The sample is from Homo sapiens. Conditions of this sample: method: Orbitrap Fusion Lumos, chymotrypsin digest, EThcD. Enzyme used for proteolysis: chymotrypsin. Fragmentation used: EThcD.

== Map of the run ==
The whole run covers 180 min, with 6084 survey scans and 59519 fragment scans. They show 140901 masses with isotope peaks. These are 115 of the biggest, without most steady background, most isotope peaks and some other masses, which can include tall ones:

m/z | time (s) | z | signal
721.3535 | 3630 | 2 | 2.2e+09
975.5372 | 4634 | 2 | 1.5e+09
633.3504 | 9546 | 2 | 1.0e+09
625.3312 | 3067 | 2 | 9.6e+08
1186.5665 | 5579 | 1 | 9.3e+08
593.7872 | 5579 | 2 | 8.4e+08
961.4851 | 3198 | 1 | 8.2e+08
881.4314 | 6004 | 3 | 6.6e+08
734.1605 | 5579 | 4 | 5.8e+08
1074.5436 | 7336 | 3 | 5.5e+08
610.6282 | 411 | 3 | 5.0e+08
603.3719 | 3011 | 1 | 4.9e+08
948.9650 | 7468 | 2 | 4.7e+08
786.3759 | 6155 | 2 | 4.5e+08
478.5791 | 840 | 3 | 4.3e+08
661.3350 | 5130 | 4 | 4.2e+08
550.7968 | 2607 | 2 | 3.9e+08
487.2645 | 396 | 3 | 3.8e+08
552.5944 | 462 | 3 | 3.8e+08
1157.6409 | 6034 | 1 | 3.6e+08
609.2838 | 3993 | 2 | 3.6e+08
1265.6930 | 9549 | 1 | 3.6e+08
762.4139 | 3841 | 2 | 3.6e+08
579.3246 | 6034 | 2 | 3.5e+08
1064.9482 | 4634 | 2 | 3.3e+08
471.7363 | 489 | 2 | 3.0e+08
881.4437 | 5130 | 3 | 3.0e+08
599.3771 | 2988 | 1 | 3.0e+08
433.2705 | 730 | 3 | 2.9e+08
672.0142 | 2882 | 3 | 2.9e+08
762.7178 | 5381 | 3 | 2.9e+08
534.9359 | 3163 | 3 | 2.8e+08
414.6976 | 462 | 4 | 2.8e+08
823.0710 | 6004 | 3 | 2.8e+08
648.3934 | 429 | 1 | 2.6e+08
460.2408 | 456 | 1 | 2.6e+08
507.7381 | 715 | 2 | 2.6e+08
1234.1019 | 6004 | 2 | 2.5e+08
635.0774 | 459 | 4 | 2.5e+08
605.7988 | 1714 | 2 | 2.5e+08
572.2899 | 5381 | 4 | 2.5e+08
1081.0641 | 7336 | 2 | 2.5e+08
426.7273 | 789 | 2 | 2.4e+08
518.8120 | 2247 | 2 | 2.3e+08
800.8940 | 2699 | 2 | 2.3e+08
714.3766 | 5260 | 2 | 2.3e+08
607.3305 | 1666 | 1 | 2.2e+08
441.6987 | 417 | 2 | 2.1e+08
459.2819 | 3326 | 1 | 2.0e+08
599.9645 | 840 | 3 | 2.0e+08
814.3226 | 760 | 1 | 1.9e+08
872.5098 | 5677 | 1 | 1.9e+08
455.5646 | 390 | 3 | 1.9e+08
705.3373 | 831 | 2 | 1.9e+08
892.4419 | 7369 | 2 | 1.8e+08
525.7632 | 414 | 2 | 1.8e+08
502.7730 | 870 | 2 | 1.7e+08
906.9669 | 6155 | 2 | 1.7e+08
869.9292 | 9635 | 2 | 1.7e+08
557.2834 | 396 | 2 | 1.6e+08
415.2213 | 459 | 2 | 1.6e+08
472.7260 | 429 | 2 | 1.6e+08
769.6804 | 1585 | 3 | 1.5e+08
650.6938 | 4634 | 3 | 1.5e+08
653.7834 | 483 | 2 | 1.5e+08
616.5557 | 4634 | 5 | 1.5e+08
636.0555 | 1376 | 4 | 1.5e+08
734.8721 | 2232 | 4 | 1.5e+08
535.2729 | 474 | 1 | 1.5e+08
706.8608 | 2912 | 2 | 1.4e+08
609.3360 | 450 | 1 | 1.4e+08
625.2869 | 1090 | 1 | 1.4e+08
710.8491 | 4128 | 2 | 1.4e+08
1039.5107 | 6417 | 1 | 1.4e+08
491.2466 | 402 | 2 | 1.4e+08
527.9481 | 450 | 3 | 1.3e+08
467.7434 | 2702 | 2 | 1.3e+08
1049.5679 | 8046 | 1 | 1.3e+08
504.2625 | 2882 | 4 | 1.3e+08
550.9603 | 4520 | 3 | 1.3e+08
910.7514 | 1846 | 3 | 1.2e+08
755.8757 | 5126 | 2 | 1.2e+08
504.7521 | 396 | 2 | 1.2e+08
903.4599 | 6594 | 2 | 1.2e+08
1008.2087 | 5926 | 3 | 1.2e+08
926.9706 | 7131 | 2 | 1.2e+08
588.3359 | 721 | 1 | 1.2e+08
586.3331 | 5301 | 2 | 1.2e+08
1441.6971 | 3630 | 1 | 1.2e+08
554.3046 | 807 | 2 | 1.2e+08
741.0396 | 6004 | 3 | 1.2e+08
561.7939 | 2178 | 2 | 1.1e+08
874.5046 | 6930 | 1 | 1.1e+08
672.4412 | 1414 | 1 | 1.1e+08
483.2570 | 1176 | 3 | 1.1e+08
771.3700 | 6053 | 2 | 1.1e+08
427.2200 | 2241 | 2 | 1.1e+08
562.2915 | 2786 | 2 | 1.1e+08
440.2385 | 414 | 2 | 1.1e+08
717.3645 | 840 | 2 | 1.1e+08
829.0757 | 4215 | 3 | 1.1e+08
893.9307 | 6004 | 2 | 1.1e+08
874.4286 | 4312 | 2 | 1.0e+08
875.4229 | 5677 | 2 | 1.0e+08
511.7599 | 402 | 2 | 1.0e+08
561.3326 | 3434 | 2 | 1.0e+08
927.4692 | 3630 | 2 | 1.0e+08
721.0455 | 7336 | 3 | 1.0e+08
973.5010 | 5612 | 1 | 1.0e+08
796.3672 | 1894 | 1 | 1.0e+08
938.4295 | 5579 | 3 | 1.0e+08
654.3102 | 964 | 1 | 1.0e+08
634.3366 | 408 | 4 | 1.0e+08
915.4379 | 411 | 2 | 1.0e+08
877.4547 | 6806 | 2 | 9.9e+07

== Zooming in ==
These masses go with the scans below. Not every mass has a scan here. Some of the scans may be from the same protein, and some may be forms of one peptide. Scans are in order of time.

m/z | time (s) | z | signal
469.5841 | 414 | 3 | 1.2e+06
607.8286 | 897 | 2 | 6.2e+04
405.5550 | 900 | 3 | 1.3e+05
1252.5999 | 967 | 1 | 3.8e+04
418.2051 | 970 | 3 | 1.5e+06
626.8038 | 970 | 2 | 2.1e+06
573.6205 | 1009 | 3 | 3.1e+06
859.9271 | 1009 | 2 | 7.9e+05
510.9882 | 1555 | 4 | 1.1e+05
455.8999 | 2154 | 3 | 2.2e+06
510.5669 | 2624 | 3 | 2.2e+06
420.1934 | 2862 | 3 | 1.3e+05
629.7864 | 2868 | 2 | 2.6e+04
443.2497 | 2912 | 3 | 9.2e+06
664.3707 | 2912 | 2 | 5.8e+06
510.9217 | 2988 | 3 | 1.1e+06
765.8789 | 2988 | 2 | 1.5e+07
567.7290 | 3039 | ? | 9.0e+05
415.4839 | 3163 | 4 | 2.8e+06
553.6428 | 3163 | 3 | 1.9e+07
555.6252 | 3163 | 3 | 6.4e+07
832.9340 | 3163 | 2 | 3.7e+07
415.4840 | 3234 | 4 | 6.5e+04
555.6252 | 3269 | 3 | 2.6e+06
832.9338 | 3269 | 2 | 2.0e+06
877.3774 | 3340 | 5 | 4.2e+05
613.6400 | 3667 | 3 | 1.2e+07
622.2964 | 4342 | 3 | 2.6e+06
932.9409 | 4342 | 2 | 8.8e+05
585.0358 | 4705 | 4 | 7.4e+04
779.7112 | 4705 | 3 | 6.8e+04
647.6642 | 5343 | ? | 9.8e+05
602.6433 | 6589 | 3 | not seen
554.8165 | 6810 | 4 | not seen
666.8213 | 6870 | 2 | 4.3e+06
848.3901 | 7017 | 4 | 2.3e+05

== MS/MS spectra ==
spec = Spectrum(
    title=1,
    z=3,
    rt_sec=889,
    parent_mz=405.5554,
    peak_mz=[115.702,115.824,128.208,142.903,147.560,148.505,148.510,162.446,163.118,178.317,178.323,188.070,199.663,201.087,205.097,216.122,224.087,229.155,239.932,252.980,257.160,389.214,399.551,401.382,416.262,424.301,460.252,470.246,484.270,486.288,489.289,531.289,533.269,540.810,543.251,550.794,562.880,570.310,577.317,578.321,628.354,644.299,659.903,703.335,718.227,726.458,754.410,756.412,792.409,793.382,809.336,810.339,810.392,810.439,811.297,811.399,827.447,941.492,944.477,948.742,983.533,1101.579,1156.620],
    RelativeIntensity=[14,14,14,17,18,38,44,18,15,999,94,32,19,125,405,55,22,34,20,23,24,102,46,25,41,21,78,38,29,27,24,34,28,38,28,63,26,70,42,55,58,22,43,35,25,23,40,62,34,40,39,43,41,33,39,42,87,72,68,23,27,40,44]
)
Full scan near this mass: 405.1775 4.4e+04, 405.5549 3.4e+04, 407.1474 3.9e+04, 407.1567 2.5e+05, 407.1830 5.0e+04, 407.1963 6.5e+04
Plausible peptides:
- EKNAAGDLQRL (prob. 99%)
Identified fragments: c3+ 389.214; precursor-H2O+++ 399.551; y3+ 416.262; c4+ 460.252; c5+ 531.289; c10++ 550.794; z5+ 628.354; c7+ 703.335; z7+ 756.412; z8+ 827.447; z9+ 941.492; c9+ 944.477

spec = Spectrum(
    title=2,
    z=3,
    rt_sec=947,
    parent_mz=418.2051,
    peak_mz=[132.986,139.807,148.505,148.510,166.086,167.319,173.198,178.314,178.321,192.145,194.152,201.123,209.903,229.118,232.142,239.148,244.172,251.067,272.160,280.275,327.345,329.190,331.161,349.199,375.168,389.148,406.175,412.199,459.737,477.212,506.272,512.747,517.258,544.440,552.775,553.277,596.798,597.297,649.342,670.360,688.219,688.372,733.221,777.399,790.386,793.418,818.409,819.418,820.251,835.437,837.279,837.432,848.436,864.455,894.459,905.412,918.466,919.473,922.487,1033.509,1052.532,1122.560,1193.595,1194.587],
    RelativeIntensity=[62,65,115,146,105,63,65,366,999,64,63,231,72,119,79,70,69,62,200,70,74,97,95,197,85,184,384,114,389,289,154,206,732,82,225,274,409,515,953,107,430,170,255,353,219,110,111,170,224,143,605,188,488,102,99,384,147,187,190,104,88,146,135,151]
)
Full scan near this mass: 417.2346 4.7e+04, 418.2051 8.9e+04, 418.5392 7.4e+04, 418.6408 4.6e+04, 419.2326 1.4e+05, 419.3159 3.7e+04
Plausible peptides:
- DLC[+57.0215]AQKGDKAF (prob. 99%)
Identified fragments: y1+ 166.086; a2+ 201.123; b2+ 229.118; z3+ 349.199; b3+ 389.148; c3+ 406.175; precursor-H2O+++ 412.199; c4+ 477.212; y9++ 512.747; c9++ 517.258; c10++ 552.775; c10++ isotope 553.277; z6+ 649.342; z7+ 777.399; c7+ 790.386; y7+ 793.418; z8+ 848.436; y8+ 864.455; c8+ 905.412; c9+ 1033.509; z10+H+ 1122.560

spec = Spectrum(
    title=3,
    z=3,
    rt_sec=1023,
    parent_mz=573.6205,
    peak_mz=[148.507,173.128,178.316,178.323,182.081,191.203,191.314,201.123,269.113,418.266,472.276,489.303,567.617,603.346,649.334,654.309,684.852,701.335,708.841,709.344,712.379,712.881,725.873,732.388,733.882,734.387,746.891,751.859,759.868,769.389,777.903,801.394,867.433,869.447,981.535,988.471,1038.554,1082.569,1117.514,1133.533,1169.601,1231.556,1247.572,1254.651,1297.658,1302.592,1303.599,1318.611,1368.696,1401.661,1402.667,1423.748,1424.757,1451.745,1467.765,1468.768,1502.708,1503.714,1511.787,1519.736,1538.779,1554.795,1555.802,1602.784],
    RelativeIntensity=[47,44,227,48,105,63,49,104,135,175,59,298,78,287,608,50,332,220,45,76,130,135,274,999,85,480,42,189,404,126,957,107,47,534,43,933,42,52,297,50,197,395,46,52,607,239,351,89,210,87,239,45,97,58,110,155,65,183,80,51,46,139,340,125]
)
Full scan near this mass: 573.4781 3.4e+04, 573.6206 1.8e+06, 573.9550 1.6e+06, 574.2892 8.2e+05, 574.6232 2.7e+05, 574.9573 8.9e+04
Plausible peptides:
- TVTVANEHRGSQAVSY (prob. 99%)
Identified fragments: a2+ 173.128; y1+ 182.081; b2+ 201.123; y2+ 269.113; c4+ 418.266; b5+ 472.276; c5+ 489.303; precursor-H2O+++ 567.617; c6+ 603.346; c12++ 649.334; y6+ 654.309; c13++ 684.852; z13++ 701.335; y13++ 709.344; b14++ 725.873; c7+ 732.388; c14++ 734.387; z14++ 751.859; y14++ 759.868; b15++ 769.389; c15++ 777.903; z15++ 801.394; y8+ 867.433; c8+ 869.447; z9+ 988.471; c10+ 1082.569; z10+ 1117.514; y10+ 1133.533; c11+ 1169.601; z11+ 1231.556; y11+ 1247.572; c12+ 1297.658; z12+ 1302.592; z12+H+ 1303.599; y12+ 1318.611; c13+ 1368.696; z13+ 1401.661; z13+H+ 1402.667; c14+ 1467.765; c14+ isotope 1468.768; z14+ 1502.708; z14+H+ 1503.714; c15+ 1554.795; z15+H+ 1602.784

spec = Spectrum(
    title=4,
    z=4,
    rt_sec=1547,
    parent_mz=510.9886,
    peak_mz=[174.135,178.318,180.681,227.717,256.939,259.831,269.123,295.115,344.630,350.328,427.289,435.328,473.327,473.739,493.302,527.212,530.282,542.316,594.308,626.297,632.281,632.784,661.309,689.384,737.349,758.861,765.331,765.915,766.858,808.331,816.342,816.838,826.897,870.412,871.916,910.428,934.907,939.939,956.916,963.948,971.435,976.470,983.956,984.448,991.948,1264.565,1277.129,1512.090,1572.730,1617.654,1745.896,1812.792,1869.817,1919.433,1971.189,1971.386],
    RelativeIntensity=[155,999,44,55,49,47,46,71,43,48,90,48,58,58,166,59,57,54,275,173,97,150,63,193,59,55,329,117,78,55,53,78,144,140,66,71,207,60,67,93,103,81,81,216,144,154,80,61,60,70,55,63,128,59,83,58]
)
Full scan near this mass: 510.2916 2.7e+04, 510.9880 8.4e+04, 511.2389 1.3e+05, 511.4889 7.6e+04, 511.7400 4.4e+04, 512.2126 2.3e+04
Plausible peptides:
- RRPDFC[+57.0215]PLQC[+57.0215]PAHSHY (prob. 99%)
Identified fragments: c1+ 174.135; c3+ 427.289; c7++ 473.739; z4+ 527.212; c8++ 530.282; c4+ 542.316; c9++ 594.308; c15+++ 626.297; c5+ 689.384; z13++ 808.331; y13++ 816.342; y13++ isotope 816.838; c13++ 826.897; c14++ 870.412; z15++ 934.907; z15+H+ 1869.817

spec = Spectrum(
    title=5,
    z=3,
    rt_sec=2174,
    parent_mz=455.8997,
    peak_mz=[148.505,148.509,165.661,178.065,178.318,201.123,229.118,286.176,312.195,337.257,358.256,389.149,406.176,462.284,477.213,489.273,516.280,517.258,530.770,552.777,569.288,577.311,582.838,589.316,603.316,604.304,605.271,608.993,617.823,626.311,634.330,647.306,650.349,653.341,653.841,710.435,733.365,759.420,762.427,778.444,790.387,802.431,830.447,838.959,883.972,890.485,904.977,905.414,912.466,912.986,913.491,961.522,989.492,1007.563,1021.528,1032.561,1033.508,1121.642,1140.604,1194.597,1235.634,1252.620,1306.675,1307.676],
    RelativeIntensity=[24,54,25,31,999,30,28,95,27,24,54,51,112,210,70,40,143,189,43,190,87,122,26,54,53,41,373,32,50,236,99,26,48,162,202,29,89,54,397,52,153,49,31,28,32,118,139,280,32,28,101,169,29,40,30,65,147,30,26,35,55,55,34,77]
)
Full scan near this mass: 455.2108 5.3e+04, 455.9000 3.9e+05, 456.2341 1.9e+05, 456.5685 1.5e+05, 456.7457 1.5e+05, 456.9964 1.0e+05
Relative to scan 2, the neutral mass is about 113.08 Da heavier. The peaks in common include that scan's b3+, c3+, c4+, c7+, c8+, c9+, c9++ and c10++. Shifted by that mass, divided by the ion's charge: that scan's y9++ to 569.288 (y10++ here), z3+ to 462.284 (z4+ here), z6+ to 762.427 (z7+ here), z7+ to 890.485 (z8+ here), z8+ to 961.522 (z9+ here).
Plausible peptides:
- DLC[+57.0215]AQKGDKAFL (prob. 99%)
Identified fragments: a2+ 201.123; b2+ 229.118; b3+ 389.149; c3+ 406.176; z4+ 462.284; c4+ 477.213; y9++ 489.273; c9++ 517.258; c10++ 552.777; y10++ 569.288; z5+ 577.311; c5+ 605.271; z11++ 617.823; c11++ 626.311; z6+ 634.330; y6+ 650.349; c6+ 733.365; z7+ 762.427; y7+ 778.444; c7+ 790.387; z8+ 890.485; c8+ 905.414; z9+ 961.522; c9+ 1033.508

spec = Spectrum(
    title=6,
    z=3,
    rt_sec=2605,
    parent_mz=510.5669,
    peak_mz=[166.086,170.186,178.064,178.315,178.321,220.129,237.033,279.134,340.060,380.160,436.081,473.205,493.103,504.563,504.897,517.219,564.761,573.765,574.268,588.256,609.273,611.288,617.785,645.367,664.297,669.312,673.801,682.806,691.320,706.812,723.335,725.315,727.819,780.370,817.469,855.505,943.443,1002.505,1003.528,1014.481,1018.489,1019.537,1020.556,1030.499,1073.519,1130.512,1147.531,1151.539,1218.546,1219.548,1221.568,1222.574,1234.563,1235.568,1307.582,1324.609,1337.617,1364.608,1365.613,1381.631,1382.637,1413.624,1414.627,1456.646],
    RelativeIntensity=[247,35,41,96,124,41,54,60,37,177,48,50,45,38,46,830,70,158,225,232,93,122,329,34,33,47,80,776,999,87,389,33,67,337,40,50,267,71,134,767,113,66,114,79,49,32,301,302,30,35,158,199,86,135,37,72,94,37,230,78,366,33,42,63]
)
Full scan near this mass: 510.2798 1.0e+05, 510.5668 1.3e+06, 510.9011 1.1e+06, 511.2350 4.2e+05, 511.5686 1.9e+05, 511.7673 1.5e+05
Plausible peptides:
- TTC[+57.0215]HAHVPPESFF (prob. 99%)
Identified fragments: y1+ 166.086; c2+ 220.129; c3+ 380.160; precursor-H2O+++ 504.563; precursor-H2O+++ isotope 504.897; c4+ 517.219; c10++ 574.268; c5+ 588.256; b11++ 609.273; c11++ 617.785; y11++ 664.297; b12-H2O++ 673.801; b12++ 682.806; c12++ 691.320; z12++ 706.812; y6+ 723.335; c6+ 725.315; z8+ 943.443; z9+ 1014.481; c9+ 1018.489; y9+ 1030.499; b10+ 1130.512; c10+ 1147.531; z10+ 1151.539; c11+ 1234.563; b12+ 1364.608; c12+ 1381.631; z12+H+ 1413.624; z12+H+ isotope 1414.627

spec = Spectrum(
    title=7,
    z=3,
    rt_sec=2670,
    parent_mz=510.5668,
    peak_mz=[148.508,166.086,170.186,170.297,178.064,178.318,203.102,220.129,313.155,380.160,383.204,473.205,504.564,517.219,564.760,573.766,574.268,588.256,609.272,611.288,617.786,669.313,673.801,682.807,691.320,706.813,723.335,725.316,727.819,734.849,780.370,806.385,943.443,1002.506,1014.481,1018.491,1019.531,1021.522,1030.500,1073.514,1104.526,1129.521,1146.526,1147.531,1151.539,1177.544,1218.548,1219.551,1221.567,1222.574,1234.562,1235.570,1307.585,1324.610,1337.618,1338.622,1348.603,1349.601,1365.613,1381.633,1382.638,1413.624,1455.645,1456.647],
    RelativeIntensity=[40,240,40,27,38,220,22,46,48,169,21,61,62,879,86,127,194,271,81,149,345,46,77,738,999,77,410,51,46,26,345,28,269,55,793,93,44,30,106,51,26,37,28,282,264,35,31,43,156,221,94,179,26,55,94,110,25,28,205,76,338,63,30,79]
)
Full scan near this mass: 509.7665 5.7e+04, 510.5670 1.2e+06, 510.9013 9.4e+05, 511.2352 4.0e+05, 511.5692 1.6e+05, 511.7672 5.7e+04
Same precursor as scan 6. Shared peaks include that scan's c12++, y1+, y6+, y9+, z8+, z9+, z10+ and z12++.
Plausible peptides:
- TTC[+57.0215]HAHVPPESFF (prob. 99%)
Identified fragments: y1+ 166.086; b2+ 203.102; c2+ 220.129; y2+ 313.155; c3+ 380.160; precursor-H2O+++ 504.564; c4+ 517.219; c10++ 574.268; c5+ 588.256; b11++ 609.272; c11++ 617.786; b12-H2O++ 673.801; b12++ 682.807; c12++ 691.320; z12++ 706.813; y6+ 723.335; c6+ 725.316; z7+ 806.385; z8+ 943.443; z9+ 1014.481; c9+ 1018.491; y9+ 1030.500; c10-H+ 1146.526; c10+ 1147.531; z10+ 1151.539; c11+ 1234.562; c12+ 1381.633; z12+H+ 1413.624

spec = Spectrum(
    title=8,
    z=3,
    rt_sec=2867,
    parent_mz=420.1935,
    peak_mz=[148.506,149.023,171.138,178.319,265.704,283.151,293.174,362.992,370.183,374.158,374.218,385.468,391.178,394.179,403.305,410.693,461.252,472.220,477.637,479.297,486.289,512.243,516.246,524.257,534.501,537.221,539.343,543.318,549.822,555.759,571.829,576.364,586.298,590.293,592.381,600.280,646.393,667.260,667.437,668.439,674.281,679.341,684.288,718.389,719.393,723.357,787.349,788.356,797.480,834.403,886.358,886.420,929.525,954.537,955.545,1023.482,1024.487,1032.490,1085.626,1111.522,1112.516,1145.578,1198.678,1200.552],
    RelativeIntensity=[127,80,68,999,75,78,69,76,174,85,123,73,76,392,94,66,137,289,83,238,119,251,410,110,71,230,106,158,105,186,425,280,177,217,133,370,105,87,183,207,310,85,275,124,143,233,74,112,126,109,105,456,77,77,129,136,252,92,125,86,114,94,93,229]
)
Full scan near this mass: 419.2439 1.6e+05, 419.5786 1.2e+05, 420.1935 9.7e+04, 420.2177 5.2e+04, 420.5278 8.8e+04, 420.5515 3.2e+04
Plausible peptides:
- LWGDPHYHSF (prob. 99%)
Identified fragments: z3+ 374.158; c3+ 374.218; y6++ 394.179; b4+ 472.220; c8++ 512.243; z4+ 537.221; c9++ 555.759; c5+ 586.298; z5+ 674.281; c6+ 723.357; y6+ 787.349; z7+ 886.358; c7+ 886.420; c8+ 1023.482

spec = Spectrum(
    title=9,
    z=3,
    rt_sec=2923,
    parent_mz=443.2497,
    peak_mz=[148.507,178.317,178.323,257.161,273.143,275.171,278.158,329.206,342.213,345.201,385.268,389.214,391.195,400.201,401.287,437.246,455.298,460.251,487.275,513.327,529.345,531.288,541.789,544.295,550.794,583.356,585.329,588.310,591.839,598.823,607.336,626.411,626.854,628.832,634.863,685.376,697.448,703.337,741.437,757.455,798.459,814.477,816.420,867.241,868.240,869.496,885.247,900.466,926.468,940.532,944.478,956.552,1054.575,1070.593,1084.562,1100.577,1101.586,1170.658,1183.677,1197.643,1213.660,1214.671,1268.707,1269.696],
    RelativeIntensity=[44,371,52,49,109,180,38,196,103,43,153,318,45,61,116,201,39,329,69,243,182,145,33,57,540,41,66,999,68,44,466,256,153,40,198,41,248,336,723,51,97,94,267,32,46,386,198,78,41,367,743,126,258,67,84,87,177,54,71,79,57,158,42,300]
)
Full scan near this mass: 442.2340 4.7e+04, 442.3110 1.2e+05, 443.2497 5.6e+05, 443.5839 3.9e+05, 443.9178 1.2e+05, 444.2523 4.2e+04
Compared with scan 1, this peptide measures about 113.08 Da heavier. The peaks in common include that scan's c3+, c4+, c5+, c7+, c9+ and c10++. Moved by the same mass: that scan's y3+ to 529.345 (y4+ here), z5+ to 741.437 (z6+ here), z7+ to 869.496 (z8+ here), z8+ to 940.532 (z9+ here), z9+ to 1054.575 (z10+ here).
Plausible peptides:
- EKNAAGDLQRLL (prob. 99%)
Identified fragments: c2+ 275.171; z3+ 385.268; c3+ 389.214; b8-H2O++ 391.195; b8++ 400.201; y3+ 401.287; precursor-H2O+++ 437.246; c4+ 460.251; z4+ 513.327; y4+ 529.345; c5+ 531.288; c10++ 550.794; c6+ 588.310; z11++ 591.839; b11++ 598.823; c11++ 607.336; z5+ 626.411; c7+ 703.337; z6+ 741.437; y6+ 757.455; z7+ 798.459; y7+ 814.477; c8+ 816.420; z8+ 869.496; z9+ 940.532; c9+ 944.478; y9+ 956.552; z10+ 1054.575; y10+ 1070.593; c10+ 1100.577; z11+H+ 1183.677; c11+ 1213.660

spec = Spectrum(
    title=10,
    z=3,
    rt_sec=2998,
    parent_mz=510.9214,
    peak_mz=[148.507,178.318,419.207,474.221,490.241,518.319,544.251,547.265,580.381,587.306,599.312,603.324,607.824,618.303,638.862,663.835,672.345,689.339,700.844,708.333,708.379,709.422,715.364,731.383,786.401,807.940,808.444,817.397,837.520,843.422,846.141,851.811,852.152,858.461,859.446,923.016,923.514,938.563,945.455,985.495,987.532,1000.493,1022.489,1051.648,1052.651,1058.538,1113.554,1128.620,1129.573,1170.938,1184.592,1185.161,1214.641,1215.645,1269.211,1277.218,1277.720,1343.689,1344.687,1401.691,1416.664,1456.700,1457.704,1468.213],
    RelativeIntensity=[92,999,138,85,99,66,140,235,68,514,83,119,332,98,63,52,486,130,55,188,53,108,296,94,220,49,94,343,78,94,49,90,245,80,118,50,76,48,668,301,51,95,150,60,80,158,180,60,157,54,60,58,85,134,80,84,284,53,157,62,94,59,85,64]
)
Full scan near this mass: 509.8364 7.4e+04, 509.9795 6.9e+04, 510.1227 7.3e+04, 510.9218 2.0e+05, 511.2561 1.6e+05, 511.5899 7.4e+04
Plausible peptides:
- VAAC[+57.0215]QAAGAQLREW (prob. 99%)
Identified fragments: c4+ 419.207; z3+ 474.221; y3+ 490.241; c5+ 547.265; z4+ 587.306; b12++ 599.312; y4+ 603.324; c12++ 607.824; c6+ 618.303; b13++ 663.835; c13++ 672.345; c7+ 689.339; z13++ 708.333; z5+ 715.364; y5+ 731.383; z6+ 786.401; c9+ 817.397; z7+ 843.422; y7+ 859.446; c10+ 945.455; z9+ 985.495; c11+ 1058.538; z10+ 1113.554; y10+ 1129.573; c12+ 1214.641; c13+ 1343.689; z13+H+ 1416.664

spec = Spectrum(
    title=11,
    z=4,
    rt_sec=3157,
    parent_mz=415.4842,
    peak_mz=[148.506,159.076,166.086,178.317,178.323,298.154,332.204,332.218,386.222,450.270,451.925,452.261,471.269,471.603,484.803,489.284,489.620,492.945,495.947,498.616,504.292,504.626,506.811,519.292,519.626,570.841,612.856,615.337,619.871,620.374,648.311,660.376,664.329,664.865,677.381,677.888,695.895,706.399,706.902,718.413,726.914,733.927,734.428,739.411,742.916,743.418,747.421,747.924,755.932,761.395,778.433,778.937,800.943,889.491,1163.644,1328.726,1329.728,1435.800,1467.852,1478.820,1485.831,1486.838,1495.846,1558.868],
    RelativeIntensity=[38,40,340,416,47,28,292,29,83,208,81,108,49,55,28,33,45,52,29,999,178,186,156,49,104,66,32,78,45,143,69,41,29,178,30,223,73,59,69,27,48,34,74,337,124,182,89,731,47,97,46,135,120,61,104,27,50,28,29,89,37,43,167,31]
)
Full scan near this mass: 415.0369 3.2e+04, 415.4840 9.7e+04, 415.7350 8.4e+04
Plausible peptides:
- SARWPRKLQVDGVF (prob. 99%)
Identified fragments: b2+ 159.076; y1+ 166.086; b3-NH3+ 298.154; c3+ 332.204; c6++ 386.222; c7++ 450.270; c11+++ 452.261; c12+++ 471.269; c12+++ isotope 471.603; b13+++ 498.616; c13+++ 504.292; c13+++ isotope 504.626; c8++ 506.811; z13+++ 519.292; c9++ 570.841; c5+ 615.337; c10++ 620.374; z6+ 648.311; b11-H2O++ 660.376; y6+ 664.329; z11++ 664.865; c11++ 677.888; c12++ 706.399; c12++ isotope 706.902; z12++ 742.916; z12++ isotope 743.418; b13++ 747.421; c13++ 755.932; z7+ 761.395; z13++ 778.433; z8+ 889.491; z11+ 1328.726; z11+H+ 1329.728; z12+H+ 1485.831; z12+H+ isotope 1486.838

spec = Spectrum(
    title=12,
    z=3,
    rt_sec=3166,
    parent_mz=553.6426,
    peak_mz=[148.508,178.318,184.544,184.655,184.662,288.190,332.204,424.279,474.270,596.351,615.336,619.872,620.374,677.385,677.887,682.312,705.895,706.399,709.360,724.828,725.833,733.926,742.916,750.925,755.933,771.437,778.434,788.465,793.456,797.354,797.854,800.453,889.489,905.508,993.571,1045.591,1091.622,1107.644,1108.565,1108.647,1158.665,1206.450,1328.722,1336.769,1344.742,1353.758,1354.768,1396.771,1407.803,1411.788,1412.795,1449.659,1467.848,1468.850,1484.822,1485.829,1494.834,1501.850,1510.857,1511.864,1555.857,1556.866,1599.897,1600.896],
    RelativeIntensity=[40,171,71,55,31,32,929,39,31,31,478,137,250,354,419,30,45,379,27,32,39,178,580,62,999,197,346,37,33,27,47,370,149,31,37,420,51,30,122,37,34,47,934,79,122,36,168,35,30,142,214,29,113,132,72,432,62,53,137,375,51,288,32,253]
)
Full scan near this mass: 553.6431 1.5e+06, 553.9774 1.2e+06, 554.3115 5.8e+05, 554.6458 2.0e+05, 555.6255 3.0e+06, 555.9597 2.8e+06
Same neutral mass as scan 11, in a different charge state and at about the same time. Recurring here: scan 11's c10++, c11++, c12++, c13++, z8+, z11+, z12++ and z13++.
Plausible peptides:
- SARWPRKLQVDGVF (prob. 99%)
Identified fragments: c3+ 332.204; c5+ 615.336; c10++ 620.374; c11++ 677.887; c12++ 706.399; z12++ 742.916; y12++ 750.925; c13++ 755.933; c6+ 771.437; z13++ 778.434; z8+ 889.489; y8+ 905.508; z9+ 1045.591; y10+ 1158.665; z11+ 1328.722; y11+ 1344.742; c11-H+ 1353.758; c11+ 1354.768; c12+ 1411.788; c12+ isotope 1412.795; z12+ 1484.822; z12+H+ 1485.829; c13+ 1510.857; z13+ 1555.857; z13+H+ 1556.866

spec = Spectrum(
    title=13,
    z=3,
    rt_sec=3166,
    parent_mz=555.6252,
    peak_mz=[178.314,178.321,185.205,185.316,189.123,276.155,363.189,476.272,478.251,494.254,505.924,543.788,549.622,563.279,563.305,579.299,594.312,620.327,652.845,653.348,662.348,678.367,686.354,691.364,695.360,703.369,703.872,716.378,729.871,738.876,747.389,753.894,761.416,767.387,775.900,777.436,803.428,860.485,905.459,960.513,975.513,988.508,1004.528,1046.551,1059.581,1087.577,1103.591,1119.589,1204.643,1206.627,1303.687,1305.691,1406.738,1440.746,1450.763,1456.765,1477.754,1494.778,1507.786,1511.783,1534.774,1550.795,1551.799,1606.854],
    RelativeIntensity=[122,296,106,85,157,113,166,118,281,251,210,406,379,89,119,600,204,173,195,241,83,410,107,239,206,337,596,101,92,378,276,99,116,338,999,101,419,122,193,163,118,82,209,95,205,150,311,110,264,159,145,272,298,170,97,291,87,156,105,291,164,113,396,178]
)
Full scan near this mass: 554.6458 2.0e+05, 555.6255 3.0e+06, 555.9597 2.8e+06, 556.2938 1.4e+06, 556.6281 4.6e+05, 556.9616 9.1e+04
Plausible peptides:
- HAHLSGADVVVTTTSGL (prob. 99%)
Identified fragments: y2+ 189.123; y3+ 276.155; c3+ 363.189; c4+ 476.272; y5+ 478.251; b10++ 494.254; b11++ 543.788; precursor-H2O+++ 549.622; z6+ 563.279; c5+ 563.305; y6+ 579.299; b12++ 594.312; c6+ 620.327; c13++ 653.348; z7+ 662.348; y7+ 678.367; b14-H2O++ 686.354; c7+ 691.364; b14++ 695.360; c14++ 703.872; b15-H2O++ 729.871; b15++ 738.876; c15++ 747.389; z8+ 761.416; b16++ 767.387; c16++ 775.900; y8+ 777.436; z9+ 860.485; c9+ 905.459; z10+ 975.513; c10+ 1004.528; z11+ 1046.551; c11+ 1103.591; y12+ 1119.589; c12+ 1204.643; y13+ 1206.627; z14+ 1303.687; c13+ 1305.691; c14+ 1406.738; z15+ 1440.746; y15+ 1456.765; z16+ 1511.783; c16+ 1550.795

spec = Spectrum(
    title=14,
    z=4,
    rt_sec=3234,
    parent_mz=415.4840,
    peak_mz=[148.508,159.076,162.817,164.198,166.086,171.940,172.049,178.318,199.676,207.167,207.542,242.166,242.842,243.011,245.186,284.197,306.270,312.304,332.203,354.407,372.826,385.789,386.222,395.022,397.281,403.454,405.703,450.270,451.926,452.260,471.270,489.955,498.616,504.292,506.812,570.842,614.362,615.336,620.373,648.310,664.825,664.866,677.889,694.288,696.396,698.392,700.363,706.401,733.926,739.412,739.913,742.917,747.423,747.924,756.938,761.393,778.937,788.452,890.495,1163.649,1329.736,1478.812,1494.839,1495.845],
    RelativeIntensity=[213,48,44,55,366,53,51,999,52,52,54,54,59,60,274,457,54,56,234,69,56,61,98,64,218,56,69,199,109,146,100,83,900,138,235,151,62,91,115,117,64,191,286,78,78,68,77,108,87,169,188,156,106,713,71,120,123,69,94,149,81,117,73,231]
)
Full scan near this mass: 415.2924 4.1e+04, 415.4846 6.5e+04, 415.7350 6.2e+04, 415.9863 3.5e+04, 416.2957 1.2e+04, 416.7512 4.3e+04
The same precursor as scan 11. Shared peaks include that scan's c12++, c12+++, c13+++, y1+, z6+, z7+, z11++ and z12++.
Plausible peptides:
- SARWPRKLQVDGVF (prob. 99%)
Identified fragments: b2+ 159.076; y1+ 166.086; c3+ 332.203; c6++ 386.222; c7++ 450.270; c11+++ 452.260; c12+++ 471.270; b13+++ 498.616; c13+++ 504.292; c8++ 506.812; c9++ 570.842; c5+ 615.336; c10++ 620.373; z6+ 648.310; z11++ 664.866; c11++ 677.889; c12++ 706.401; z12++ 742.917; b13++ 747.423; z7+ 761.393; z8+H+ 890.495; z11+H+ 1329.736

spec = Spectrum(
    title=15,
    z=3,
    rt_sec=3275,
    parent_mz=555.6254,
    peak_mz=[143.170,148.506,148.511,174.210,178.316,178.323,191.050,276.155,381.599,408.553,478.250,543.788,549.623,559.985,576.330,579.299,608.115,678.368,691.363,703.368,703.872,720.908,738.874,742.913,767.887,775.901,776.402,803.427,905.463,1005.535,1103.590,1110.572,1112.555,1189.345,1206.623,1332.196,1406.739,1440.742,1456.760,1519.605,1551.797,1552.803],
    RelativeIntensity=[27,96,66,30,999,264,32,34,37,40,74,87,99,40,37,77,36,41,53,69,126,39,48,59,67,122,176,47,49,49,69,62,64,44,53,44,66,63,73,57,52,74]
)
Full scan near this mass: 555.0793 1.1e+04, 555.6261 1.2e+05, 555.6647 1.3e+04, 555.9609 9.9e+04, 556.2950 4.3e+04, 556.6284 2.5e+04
The same precursor as scan 13, but 2 min later. The peaks in common include scan 13's c16++, y3+, y5+, y6+, y7+, y13+, y15+ and z15+.
Plausible peptides:
- HAHLSGADVVVTTTSGL (prob. 99%)
Identified fragments: y3+ 276.155; y5+ 478.250; b11++ 543.788; precursor-H2O+++ 549.623; y6+ 579.299; y7+ 678.368; c7+ 691.363; c14++ 703.872; b15++ 738.874; c16++ 775.901; c16++ isotope 776.402; c9+ 905.463; c11+ 1103.590; y13+ 1206.623; c14+ 1406.739; z15+ 1440.742; y15+ 1456.760

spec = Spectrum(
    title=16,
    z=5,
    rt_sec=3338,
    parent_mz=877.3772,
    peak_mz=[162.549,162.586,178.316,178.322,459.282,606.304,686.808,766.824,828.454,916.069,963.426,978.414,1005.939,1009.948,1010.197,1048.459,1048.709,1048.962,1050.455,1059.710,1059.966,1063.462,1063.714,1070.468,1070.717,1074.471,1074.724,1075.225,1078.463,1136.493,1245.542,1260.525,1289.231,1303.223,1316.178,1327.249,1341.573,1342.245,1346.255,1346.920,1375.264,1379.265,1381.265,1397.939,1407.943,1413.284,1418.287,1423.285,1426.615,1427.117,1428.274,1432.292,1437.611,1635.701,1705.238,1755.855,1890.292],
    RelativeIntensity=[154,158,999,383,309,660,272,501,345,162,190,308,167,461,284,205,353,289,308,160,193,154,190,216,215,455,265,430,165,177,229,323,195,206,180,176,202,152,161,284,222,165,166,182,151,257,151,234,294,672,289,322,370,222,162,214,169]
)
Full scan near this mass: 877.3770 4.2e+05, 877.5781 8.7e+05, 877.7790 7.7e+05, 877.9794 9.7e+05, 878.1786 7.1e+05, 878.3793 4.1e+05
Plausible peptides:
- SC[+57.0215]VNKDPC[+57.0215]HGVTC[+57.0215]RPQETC[+57.0215]KEQGGQGVC[+57.0215]LPNYEATC[+57.0215]W (prob. 90%)
Identified fragments: c5+ 606.304; c12++ 686.808; c13++ 766.824; c23+++ 916.069; c8+ 978.414; y18++ 1048.962; c32+++ 1245.542; y34+++ 1346.255; y35+++ 1379.265; z24++ 1426.615; z24++ isotope 1427.117

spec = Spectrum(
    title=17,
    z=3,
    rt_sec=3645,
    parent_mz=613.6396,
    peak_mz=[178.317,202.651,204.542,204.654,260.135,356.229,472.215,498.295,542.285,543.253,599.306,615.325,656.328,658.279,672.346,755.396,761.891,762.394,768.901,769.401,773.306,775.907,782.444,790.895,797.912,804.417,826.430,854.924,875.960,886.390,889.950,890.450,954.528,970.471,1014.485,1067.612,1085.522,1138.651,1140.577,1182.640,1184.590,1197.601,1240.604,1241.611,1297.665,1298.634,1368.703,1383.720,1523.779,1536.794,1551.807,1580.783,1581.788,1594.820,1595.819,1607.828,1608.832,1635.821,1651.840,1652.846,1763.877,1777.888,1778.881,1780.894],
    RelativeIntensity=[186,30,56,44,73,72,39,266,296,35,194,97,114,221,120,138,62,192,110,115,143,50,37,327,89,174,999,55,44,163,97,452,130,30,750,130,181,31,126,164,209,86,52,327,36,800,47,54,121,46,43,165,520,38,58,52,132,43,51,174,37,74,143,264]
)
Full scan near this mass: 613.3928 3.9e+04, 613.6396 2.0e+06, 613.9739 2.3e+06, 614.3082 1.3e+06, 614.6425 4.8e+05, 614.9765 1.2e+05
Plausible peptides:
- NQDPADDLKAVGGKPAGW (prob. 99%)
Identified fragments: c2+ 260.135; int KAVG 356.229; c4+ 472.215; z5+ 542.285; c5+ 543.253; z6+ 599.306; y6+ 615.325; z7+ 656.328; c6+ 658.279; y7+ 672.346; z8+ 755.396; c15++ 762.394; c7+ 773.306; z16++ 790.895; c16++ 797.912; z9+ 826.430; z17++ 854.924; c8+ 886.390; z10+ 954.528; c9+ 1014.485; z11+ 1067.612; c10+ 1085.522; z12+ 1182.640; c11+ 1184.590; c12-H+ 1240.604; c12+ 1241.611; z13+ 1297.665; c13+ 1298.634; z14+ 1368.703; c15+ 1523.779; z16+ 1580.783; z16+H+ 1581.788; c16+ 1594.820; c16+ isotope 1595.819; c17+ 1651.840

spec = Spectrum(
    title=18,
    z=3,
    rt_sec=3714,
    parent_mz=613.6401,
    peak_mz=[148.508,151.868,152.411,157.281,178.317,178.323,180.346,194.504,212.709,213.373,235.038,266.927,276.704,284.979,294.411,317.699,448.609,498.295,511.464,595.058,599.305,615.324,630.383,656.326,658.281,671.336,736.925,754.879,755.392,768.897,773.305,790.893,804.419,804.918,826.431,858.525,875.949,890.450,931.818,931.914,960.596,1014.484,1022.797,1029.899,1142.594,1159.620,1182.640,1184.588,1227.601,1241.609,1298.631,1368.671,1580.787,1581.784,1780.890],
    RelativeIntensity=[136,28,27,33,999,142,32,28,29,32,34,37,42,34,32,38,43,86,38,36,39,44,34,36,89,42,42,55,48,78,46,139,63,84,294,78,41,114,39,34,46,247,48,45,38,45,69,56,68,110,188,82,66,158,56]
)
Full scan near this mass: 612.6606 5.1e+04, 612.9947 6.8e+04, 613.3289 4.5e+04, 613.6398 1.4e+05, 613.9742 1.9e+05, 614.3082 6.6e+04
Same precursor as scan 17. Recurring here: that scan's y6+, z6+, z7+, z8+, z9+, z12+, z16+ and z16++.
Plausible peptides:
- NQDPADDLKAVGGKPAGW (prob. 90%)
Identified fragments: z6+ 599.305; y6+ 615.324; z7+ 656.326; c6+ 658.281; z8+ 755.392; c7+ 773.305; z16++ 790.893; z9+ 826.431; c9+ 1014.484; z12+ 1182.640; c11+ 1184.588; c12+ 1241.609; c13+ 1298.631; z16+ 1580.787; z16+H+ 1581.784

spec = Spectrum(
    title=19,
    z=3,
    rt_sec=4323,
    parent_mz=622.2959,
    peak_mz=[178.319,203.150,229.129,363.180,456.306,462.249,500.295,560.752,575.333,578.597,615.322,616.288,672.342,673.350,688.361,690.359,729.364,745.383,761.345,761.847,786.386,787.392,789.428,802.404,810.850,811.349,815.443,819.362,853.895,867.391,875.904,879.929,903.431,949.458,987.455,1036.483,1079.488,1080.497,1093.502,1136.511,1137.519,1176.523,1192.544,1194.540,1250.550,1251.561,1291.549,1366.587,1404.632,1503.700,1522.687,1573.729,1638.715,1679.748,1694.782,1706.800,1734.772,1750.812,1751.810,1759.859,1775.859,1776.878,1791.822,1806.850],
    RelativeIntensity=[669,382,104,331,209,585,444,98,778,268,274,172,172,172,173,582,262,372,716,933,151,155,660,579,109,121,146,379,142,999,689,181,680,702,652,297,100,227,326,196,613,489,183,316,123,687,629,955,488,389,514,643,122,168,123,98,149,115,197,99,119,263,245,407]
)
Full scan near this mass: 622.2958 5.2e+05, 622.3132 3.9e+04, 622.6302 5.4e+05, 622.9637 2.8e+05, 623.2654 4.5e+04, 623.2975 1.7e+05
Plausible peptides:
- KGC[+57.0215]VLDVC[+57.0215]MGGGDRDIL (prob. 99%)
Identified fragments: c2+ 203.150; c3+ 363.180; c4+ 462.249; z4+ 500.295; b10++ 560.752; c5+ 575.333; z5+ 615.322; precursor-H2O+++ 616.288; z6+ 672.342; z6+H+ 673.350; y6+ 688.361; c6+ 690.359; z7+ 729.364; y7+ 745.383; c14++ 761.847; z8+ 786.386; z8+H+ 787.392; c7+ 789.428; y8+ 802.404; b15++ 810.850; b15++ isotope 811.349; c15++ 819.362; b16++ 867.391; c16++ 875.904; c8+ 949.458; c9-H+ 1079.488; c9+ 1080.497; c10-H+ 1136.511; c10+ 1137.519; z11+ 1176.523; y11+ 1192.544; c11+ 1194.540; c12-H+ 1250.550; c12+ 1251.561; z12+ 1291.549; c13+ 1366.587; z13+ 1404.632; z14+ 1503.700; c14+ 1522.687; y15+ 1679.748; c16+ 1750.812; c16+ isotope 1751.810

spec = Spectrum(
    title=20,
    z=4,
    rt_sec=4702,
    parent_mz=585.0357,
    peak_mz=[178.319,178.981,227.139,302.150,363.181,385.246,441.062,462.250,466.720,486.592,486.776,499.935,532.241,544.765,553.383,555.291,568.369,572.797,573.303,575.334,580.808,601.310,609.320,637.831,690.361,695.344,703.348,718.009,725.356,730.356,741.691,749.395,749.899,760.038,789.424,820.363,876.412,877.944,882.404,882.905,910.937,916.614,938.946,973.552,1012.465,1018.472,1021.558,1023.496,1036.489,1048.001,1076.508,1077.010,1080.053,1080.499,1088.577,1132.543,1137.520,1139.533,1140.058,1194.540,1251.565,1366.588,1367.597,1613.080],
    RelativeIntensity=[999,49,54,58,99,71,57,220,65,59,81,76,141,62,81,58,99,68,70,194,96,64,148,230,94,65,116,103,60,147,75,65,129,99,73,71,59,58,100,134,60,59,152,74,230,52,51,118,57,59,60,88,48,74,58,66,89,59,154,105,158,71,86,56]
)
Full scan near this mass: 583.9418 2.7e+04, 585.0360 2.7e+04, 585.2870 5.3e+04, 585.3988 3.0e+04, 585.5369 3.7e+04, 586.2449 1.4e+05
Relative to scan 19, the neutral mass is about 472.25 Da heavier. The peaks in common include that scan's c5+, c6+, c7+, c9+, c10+, c11+, c12+ and c13+.
Plausible peptides:
- KGC[+57.0215]VLDVC[+57.0215]MGGGDRDILC[+57.0215]KAL (prob. 99%)
Identified fragments: c3+ 363.181; c4+ 462.250; b8++ 466.720; z8++ 486.776; b9++ 532.241; z10++ 572.797; z10++ isotope 573.303; c5+ 575.334; y10++ 580.808; z11++ 601.310; y11++ 609.320; y12++ 637.831; c6+ 690.361; z13++ 695.344; y13++ 703.348; y19+++ 718.009; c20+++ 741.691; c7+ 789.424; z16++ 882.404; z16++ isotope 882.905; z17++ 938.946; z8+H+ 973.552; c18++ 1012.465; y19++ 1076.508; y19++ isotope 1077.010; c9+ 1080.499; z9+H+ 1088.577; c10+ 1137.520; c11+ 1194.540; c12+ 1251.565; c13+ 1366.588; c13+ isotope 1367.597

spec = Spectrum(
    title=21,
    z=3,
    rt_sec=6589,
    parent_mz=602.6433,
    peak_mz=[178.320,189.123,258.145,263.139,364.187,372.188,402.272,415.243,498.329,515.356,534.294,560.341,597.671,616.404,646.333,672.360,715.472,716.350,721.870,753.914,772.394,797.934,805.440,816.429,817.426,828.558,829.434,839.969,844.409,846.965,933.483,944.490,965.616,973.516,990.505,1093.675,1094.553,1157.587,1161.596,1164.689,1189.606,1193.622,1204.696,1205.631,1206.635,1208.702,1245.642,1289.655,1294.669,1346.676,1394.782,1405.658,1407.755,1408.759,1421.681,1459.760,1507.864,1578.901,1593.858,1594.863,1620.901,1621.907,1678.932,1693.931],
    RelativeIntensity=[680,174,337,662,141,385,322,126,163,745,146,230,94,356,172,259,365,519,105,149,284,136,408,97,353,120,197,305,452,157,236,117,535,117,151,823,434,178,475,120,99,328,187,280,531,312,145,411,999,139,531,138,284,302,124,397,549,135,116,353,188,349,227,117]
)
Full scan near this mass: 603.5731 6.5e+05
Plausible peptides:
- VLATTGC[+57.0215]PGVSTQGLTPF (prob. 99%)
Identified fragments: y2+ 263.139; y3+ 364.187; c4+ 402.272; y5+ 534.294; c6+ 560.341; z6+ 646.333; c8+ 817.426; z9+ 933.483; c10+ 973.516; z10+ 990.505; c12+ 1161.596; c13+ 1289.655; c14+ 1346.676; z14+ 1405.658; y14+ 1421.681; c15+ 1459.760

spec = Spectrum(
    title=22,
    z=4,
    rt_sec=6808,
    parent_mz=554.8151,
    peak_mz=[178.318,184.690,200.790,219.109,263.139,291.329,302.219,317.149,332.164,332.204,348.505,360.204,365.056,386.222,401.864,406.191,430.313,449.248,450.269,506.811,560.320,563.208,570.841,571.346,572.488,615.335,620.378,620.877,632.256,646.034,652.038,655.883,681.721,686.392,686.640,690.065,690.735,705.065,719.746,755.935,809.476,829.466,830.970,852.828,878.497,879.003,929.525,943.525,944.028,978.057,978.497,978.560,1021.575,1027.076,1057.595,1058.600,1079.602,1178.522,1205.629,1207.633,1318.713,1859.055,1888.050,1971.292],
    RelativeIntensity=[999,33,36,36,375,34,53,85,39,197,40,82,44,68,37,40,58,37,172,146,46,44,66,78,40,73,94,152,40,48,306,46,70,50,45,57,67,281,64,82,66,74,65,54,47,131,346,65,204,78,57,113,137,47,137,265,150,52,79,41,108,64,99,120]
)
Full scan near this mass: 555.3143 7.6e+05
Compared with scan 11, this peptide measures about 557.32 Da heavier. Recurring here: that scan's c3+, c5+, c6++, c7++, c8++, c9++, c10++ and c13++. Moved by the same mass, divided by the ion's charge: scan 11's c13+++ to 690.065 (c18+++ here), z6+ to 1205.629 (z11+ here), z7+ to 1318.713 (z12+ here), z11++ to 943.525 (z16++ here), z12++ to 1021.575 (z17++ here).
Plausible peptides:
- SARWPRKLQVDGVFVTLPF (prob. 99%)
Identified fragments: y2+ 263.139; c3+ 332.204; z3+ 360.204; c6++ 386.222; c7++ 450.269; c8++ 506.811; z5+ 560.320; c9++ 570.841; c9++ isotope 571.346; c5+ 615.335; c10++ 620.378; b17+++ 652.038; c18+++ 690.065; z18+++ 705.065; c13++ 755.935; c14++ 829.466; c15++ 879.003; c16++ 929.525; z16++ 943.525; z9+ 978.497; b8-NH3+ 978.560; z17++ 1021.575; z11+ 1205.629; z12+ 1318.713

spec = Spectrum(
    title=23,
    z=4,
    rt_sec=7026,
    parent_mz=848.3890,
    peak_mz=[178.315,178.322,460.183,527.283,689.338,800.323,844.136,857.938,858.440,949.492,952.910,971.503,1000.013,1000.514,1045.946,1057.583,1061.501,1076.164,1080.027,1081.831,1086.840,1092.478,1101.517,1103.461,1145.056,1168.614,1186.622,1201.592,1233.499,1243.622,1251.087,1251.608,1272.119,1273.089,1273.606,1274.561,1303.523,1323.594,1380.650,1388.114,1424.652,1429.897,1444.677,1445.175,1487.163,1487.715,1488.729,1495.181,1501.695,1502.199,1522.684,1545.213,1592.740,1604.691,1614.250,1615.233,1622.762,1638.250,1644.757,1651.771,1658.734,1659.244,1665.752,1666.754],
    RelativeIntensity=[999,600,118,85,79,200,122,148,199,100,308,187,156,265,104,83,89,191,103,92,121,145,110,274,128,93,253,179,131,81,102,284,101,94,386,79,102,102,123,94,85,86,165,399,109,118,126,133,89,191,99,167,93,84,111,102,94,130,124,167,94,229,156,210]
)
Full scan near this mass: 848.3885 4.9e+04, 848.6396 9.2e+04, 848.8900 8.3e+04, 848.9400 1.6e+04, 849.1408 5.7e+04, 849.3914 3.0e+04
Plausible peptides:
- VAAC[+57.0215]QAAGVVIEDWRAQVGC[+57.0215]EITC[+57.0215]PENSHY (prob. 99%)
Identified fragments: int GC[+57.0215]EI 460.183; c7+ 689.338; precursor-NH3++++ 844.136; c16++ 857.938; c16++ isotope 858.440; z16++ 952.910; c18++ 971.503; c19++ 1000.013; c19++ isotope 1000.514; z17++ 1045.946; c11+ 1057.583; c29+++ 1076.164; c20++ 1080.027; z29+++ 1092.478; z18++ 1103.461; c12+ 1186.622; z10+ 1233.499; c23++ 1251.608; z22++ 1323.594; c26++ 1444.677; c26++ isotope 1445.175; z26++ 1487.163; c14+ 1487.715; c14+ isotope 1488.729; y26++ 1495.181; c27++ 1501.695; c27++ isotope 1502.199; c28++ 1545.213

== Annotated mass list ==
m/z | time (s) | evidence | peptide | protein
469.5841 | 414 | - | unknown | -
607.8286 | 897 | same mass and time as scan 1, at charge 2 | EKNAAGDLQRL | FCGBP
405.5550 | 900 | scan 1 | EKNAAGDLQRL | FCGBP
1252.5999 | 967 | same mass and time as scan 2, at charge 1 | DLC[+57.0215]AQKGDKAF | FCGBP
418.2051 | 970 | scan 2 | DLC[+57.0215]AQKGDKAF | FCGBP
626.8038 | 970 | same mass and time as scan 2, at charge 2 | DLC[+57.0215]AQKGDKAF | FCGBP
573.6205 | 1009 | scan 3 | TVTVANEHRGSQAVSY | FCGBP
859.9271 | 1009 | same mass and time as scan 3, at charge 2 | TVTVANEHRGSQAVSY | FCGBP
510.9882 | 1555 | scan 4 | RRPDFC[+57.0215]PLQC[+57.0215]PAHSHY | FCGBP
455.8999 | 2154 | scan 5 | DLC[+57.0215]AQKGDKAFL | FCGBP
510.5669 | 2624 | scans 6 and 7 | TTC[+57.0215]HAHVPPESFF | FCGBP
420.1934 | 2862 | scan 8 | LWGDPHYHSF | FCGBP
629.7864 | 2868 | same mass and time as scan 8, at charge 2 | LWGDPHYHSF | FCGBP
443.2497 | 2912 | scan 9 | EKNAAGDLQRLL | FCGBP
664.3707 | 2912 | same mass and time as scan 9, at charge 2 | EKNAAGDLQRLL | FCGBP
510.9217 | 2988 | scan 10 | VAAC[+57.0215]QAAGAQLREW | FCGBP
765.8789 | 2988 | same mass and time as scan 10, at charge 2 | VAAC[+57.0215]QAAGAQLREW | FCGBP
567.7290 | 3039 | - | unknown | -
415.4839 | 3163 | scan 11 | SARWPRKLQVDGVF | FCGBP
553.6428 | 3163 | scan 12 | SARWPRKLQVDGVF | FCGBP
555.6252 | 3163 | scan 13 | HAHLSGADVVVTTTSGL | FCGBP
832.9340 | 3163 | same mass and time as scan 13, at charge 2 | HAHLSGADVVVTTTSGL | FCGBP
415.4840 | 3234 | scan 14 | SARWPRKLQVDGVF | FCGBP
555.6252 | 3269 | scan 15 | HAHLSGADVVVTTTSGL | FCGBP
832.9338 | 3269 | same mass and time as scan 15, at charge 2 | HAHLSGADVVVTTTSGL | FCGBP
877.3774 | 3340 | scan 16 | SC[+57.0215]VNKDPC[+57.0215]HGVTC[+57.0215]RPQETC[+57.0215]KEQGGQGVC[+57.0215]LPNYEATC[+57.0215]W | FCGBP
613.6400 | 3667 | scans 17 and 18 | NQDPADDLKAVGGKPAGW | FCGBP
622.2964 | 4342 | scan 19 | KGC[+57.0215]VLDVC[+57.0215]MGGGDRDIL | FCGBP
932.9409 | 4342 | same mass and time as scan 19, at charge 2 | KGC[+57.0215]VLDVC[+57.0215]MGGGDRDIL | FCGBP
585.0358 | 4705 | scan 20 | KGC[+57.0215]VLDVC[+57.0215]MGGGDRDILC[+57.0215]KAL | FCGBP
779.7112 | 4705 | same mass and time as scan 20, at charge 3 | KGC[+57.0215]VLDVC[+57.0215]MGGGDRDILC[+57.0215]KAL | FCGBP
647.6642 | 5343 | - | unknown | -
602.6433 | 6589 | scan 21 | VLATTGC[+57.0215]PGVSTQGLTPF | FCGBP
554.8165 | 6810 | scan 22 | SARWPRKLQVDGVFVTLPF | FCGBP
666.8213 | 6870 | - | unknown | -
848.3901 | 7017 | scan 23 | VAAC[+57.0215]QAAGVVIEDWRAQVGC[+57.0215]EITC[+57.0215]PENSHY | FCGBP

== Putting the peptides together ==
- Scans 1, 2, 3, 4, 5, 6, 7, 8, 9, 10, 11, 12, 13, 14, 15, 16, 17, 18, 19, 20, 21, 22 and 23: 18 peptides of IgGFc-binding protein (FCGBP, Q9Y6R7). These scans cover residues 1675-1684, 1698-1715, 1890-1923, 1927-1956, 2113-2128, 2144-2162, 2169-2185, 2215-2232, 2314-2327, 2839-2875, 4730-4745, 4900-4911 and 5079-5090 of its 5405 residues.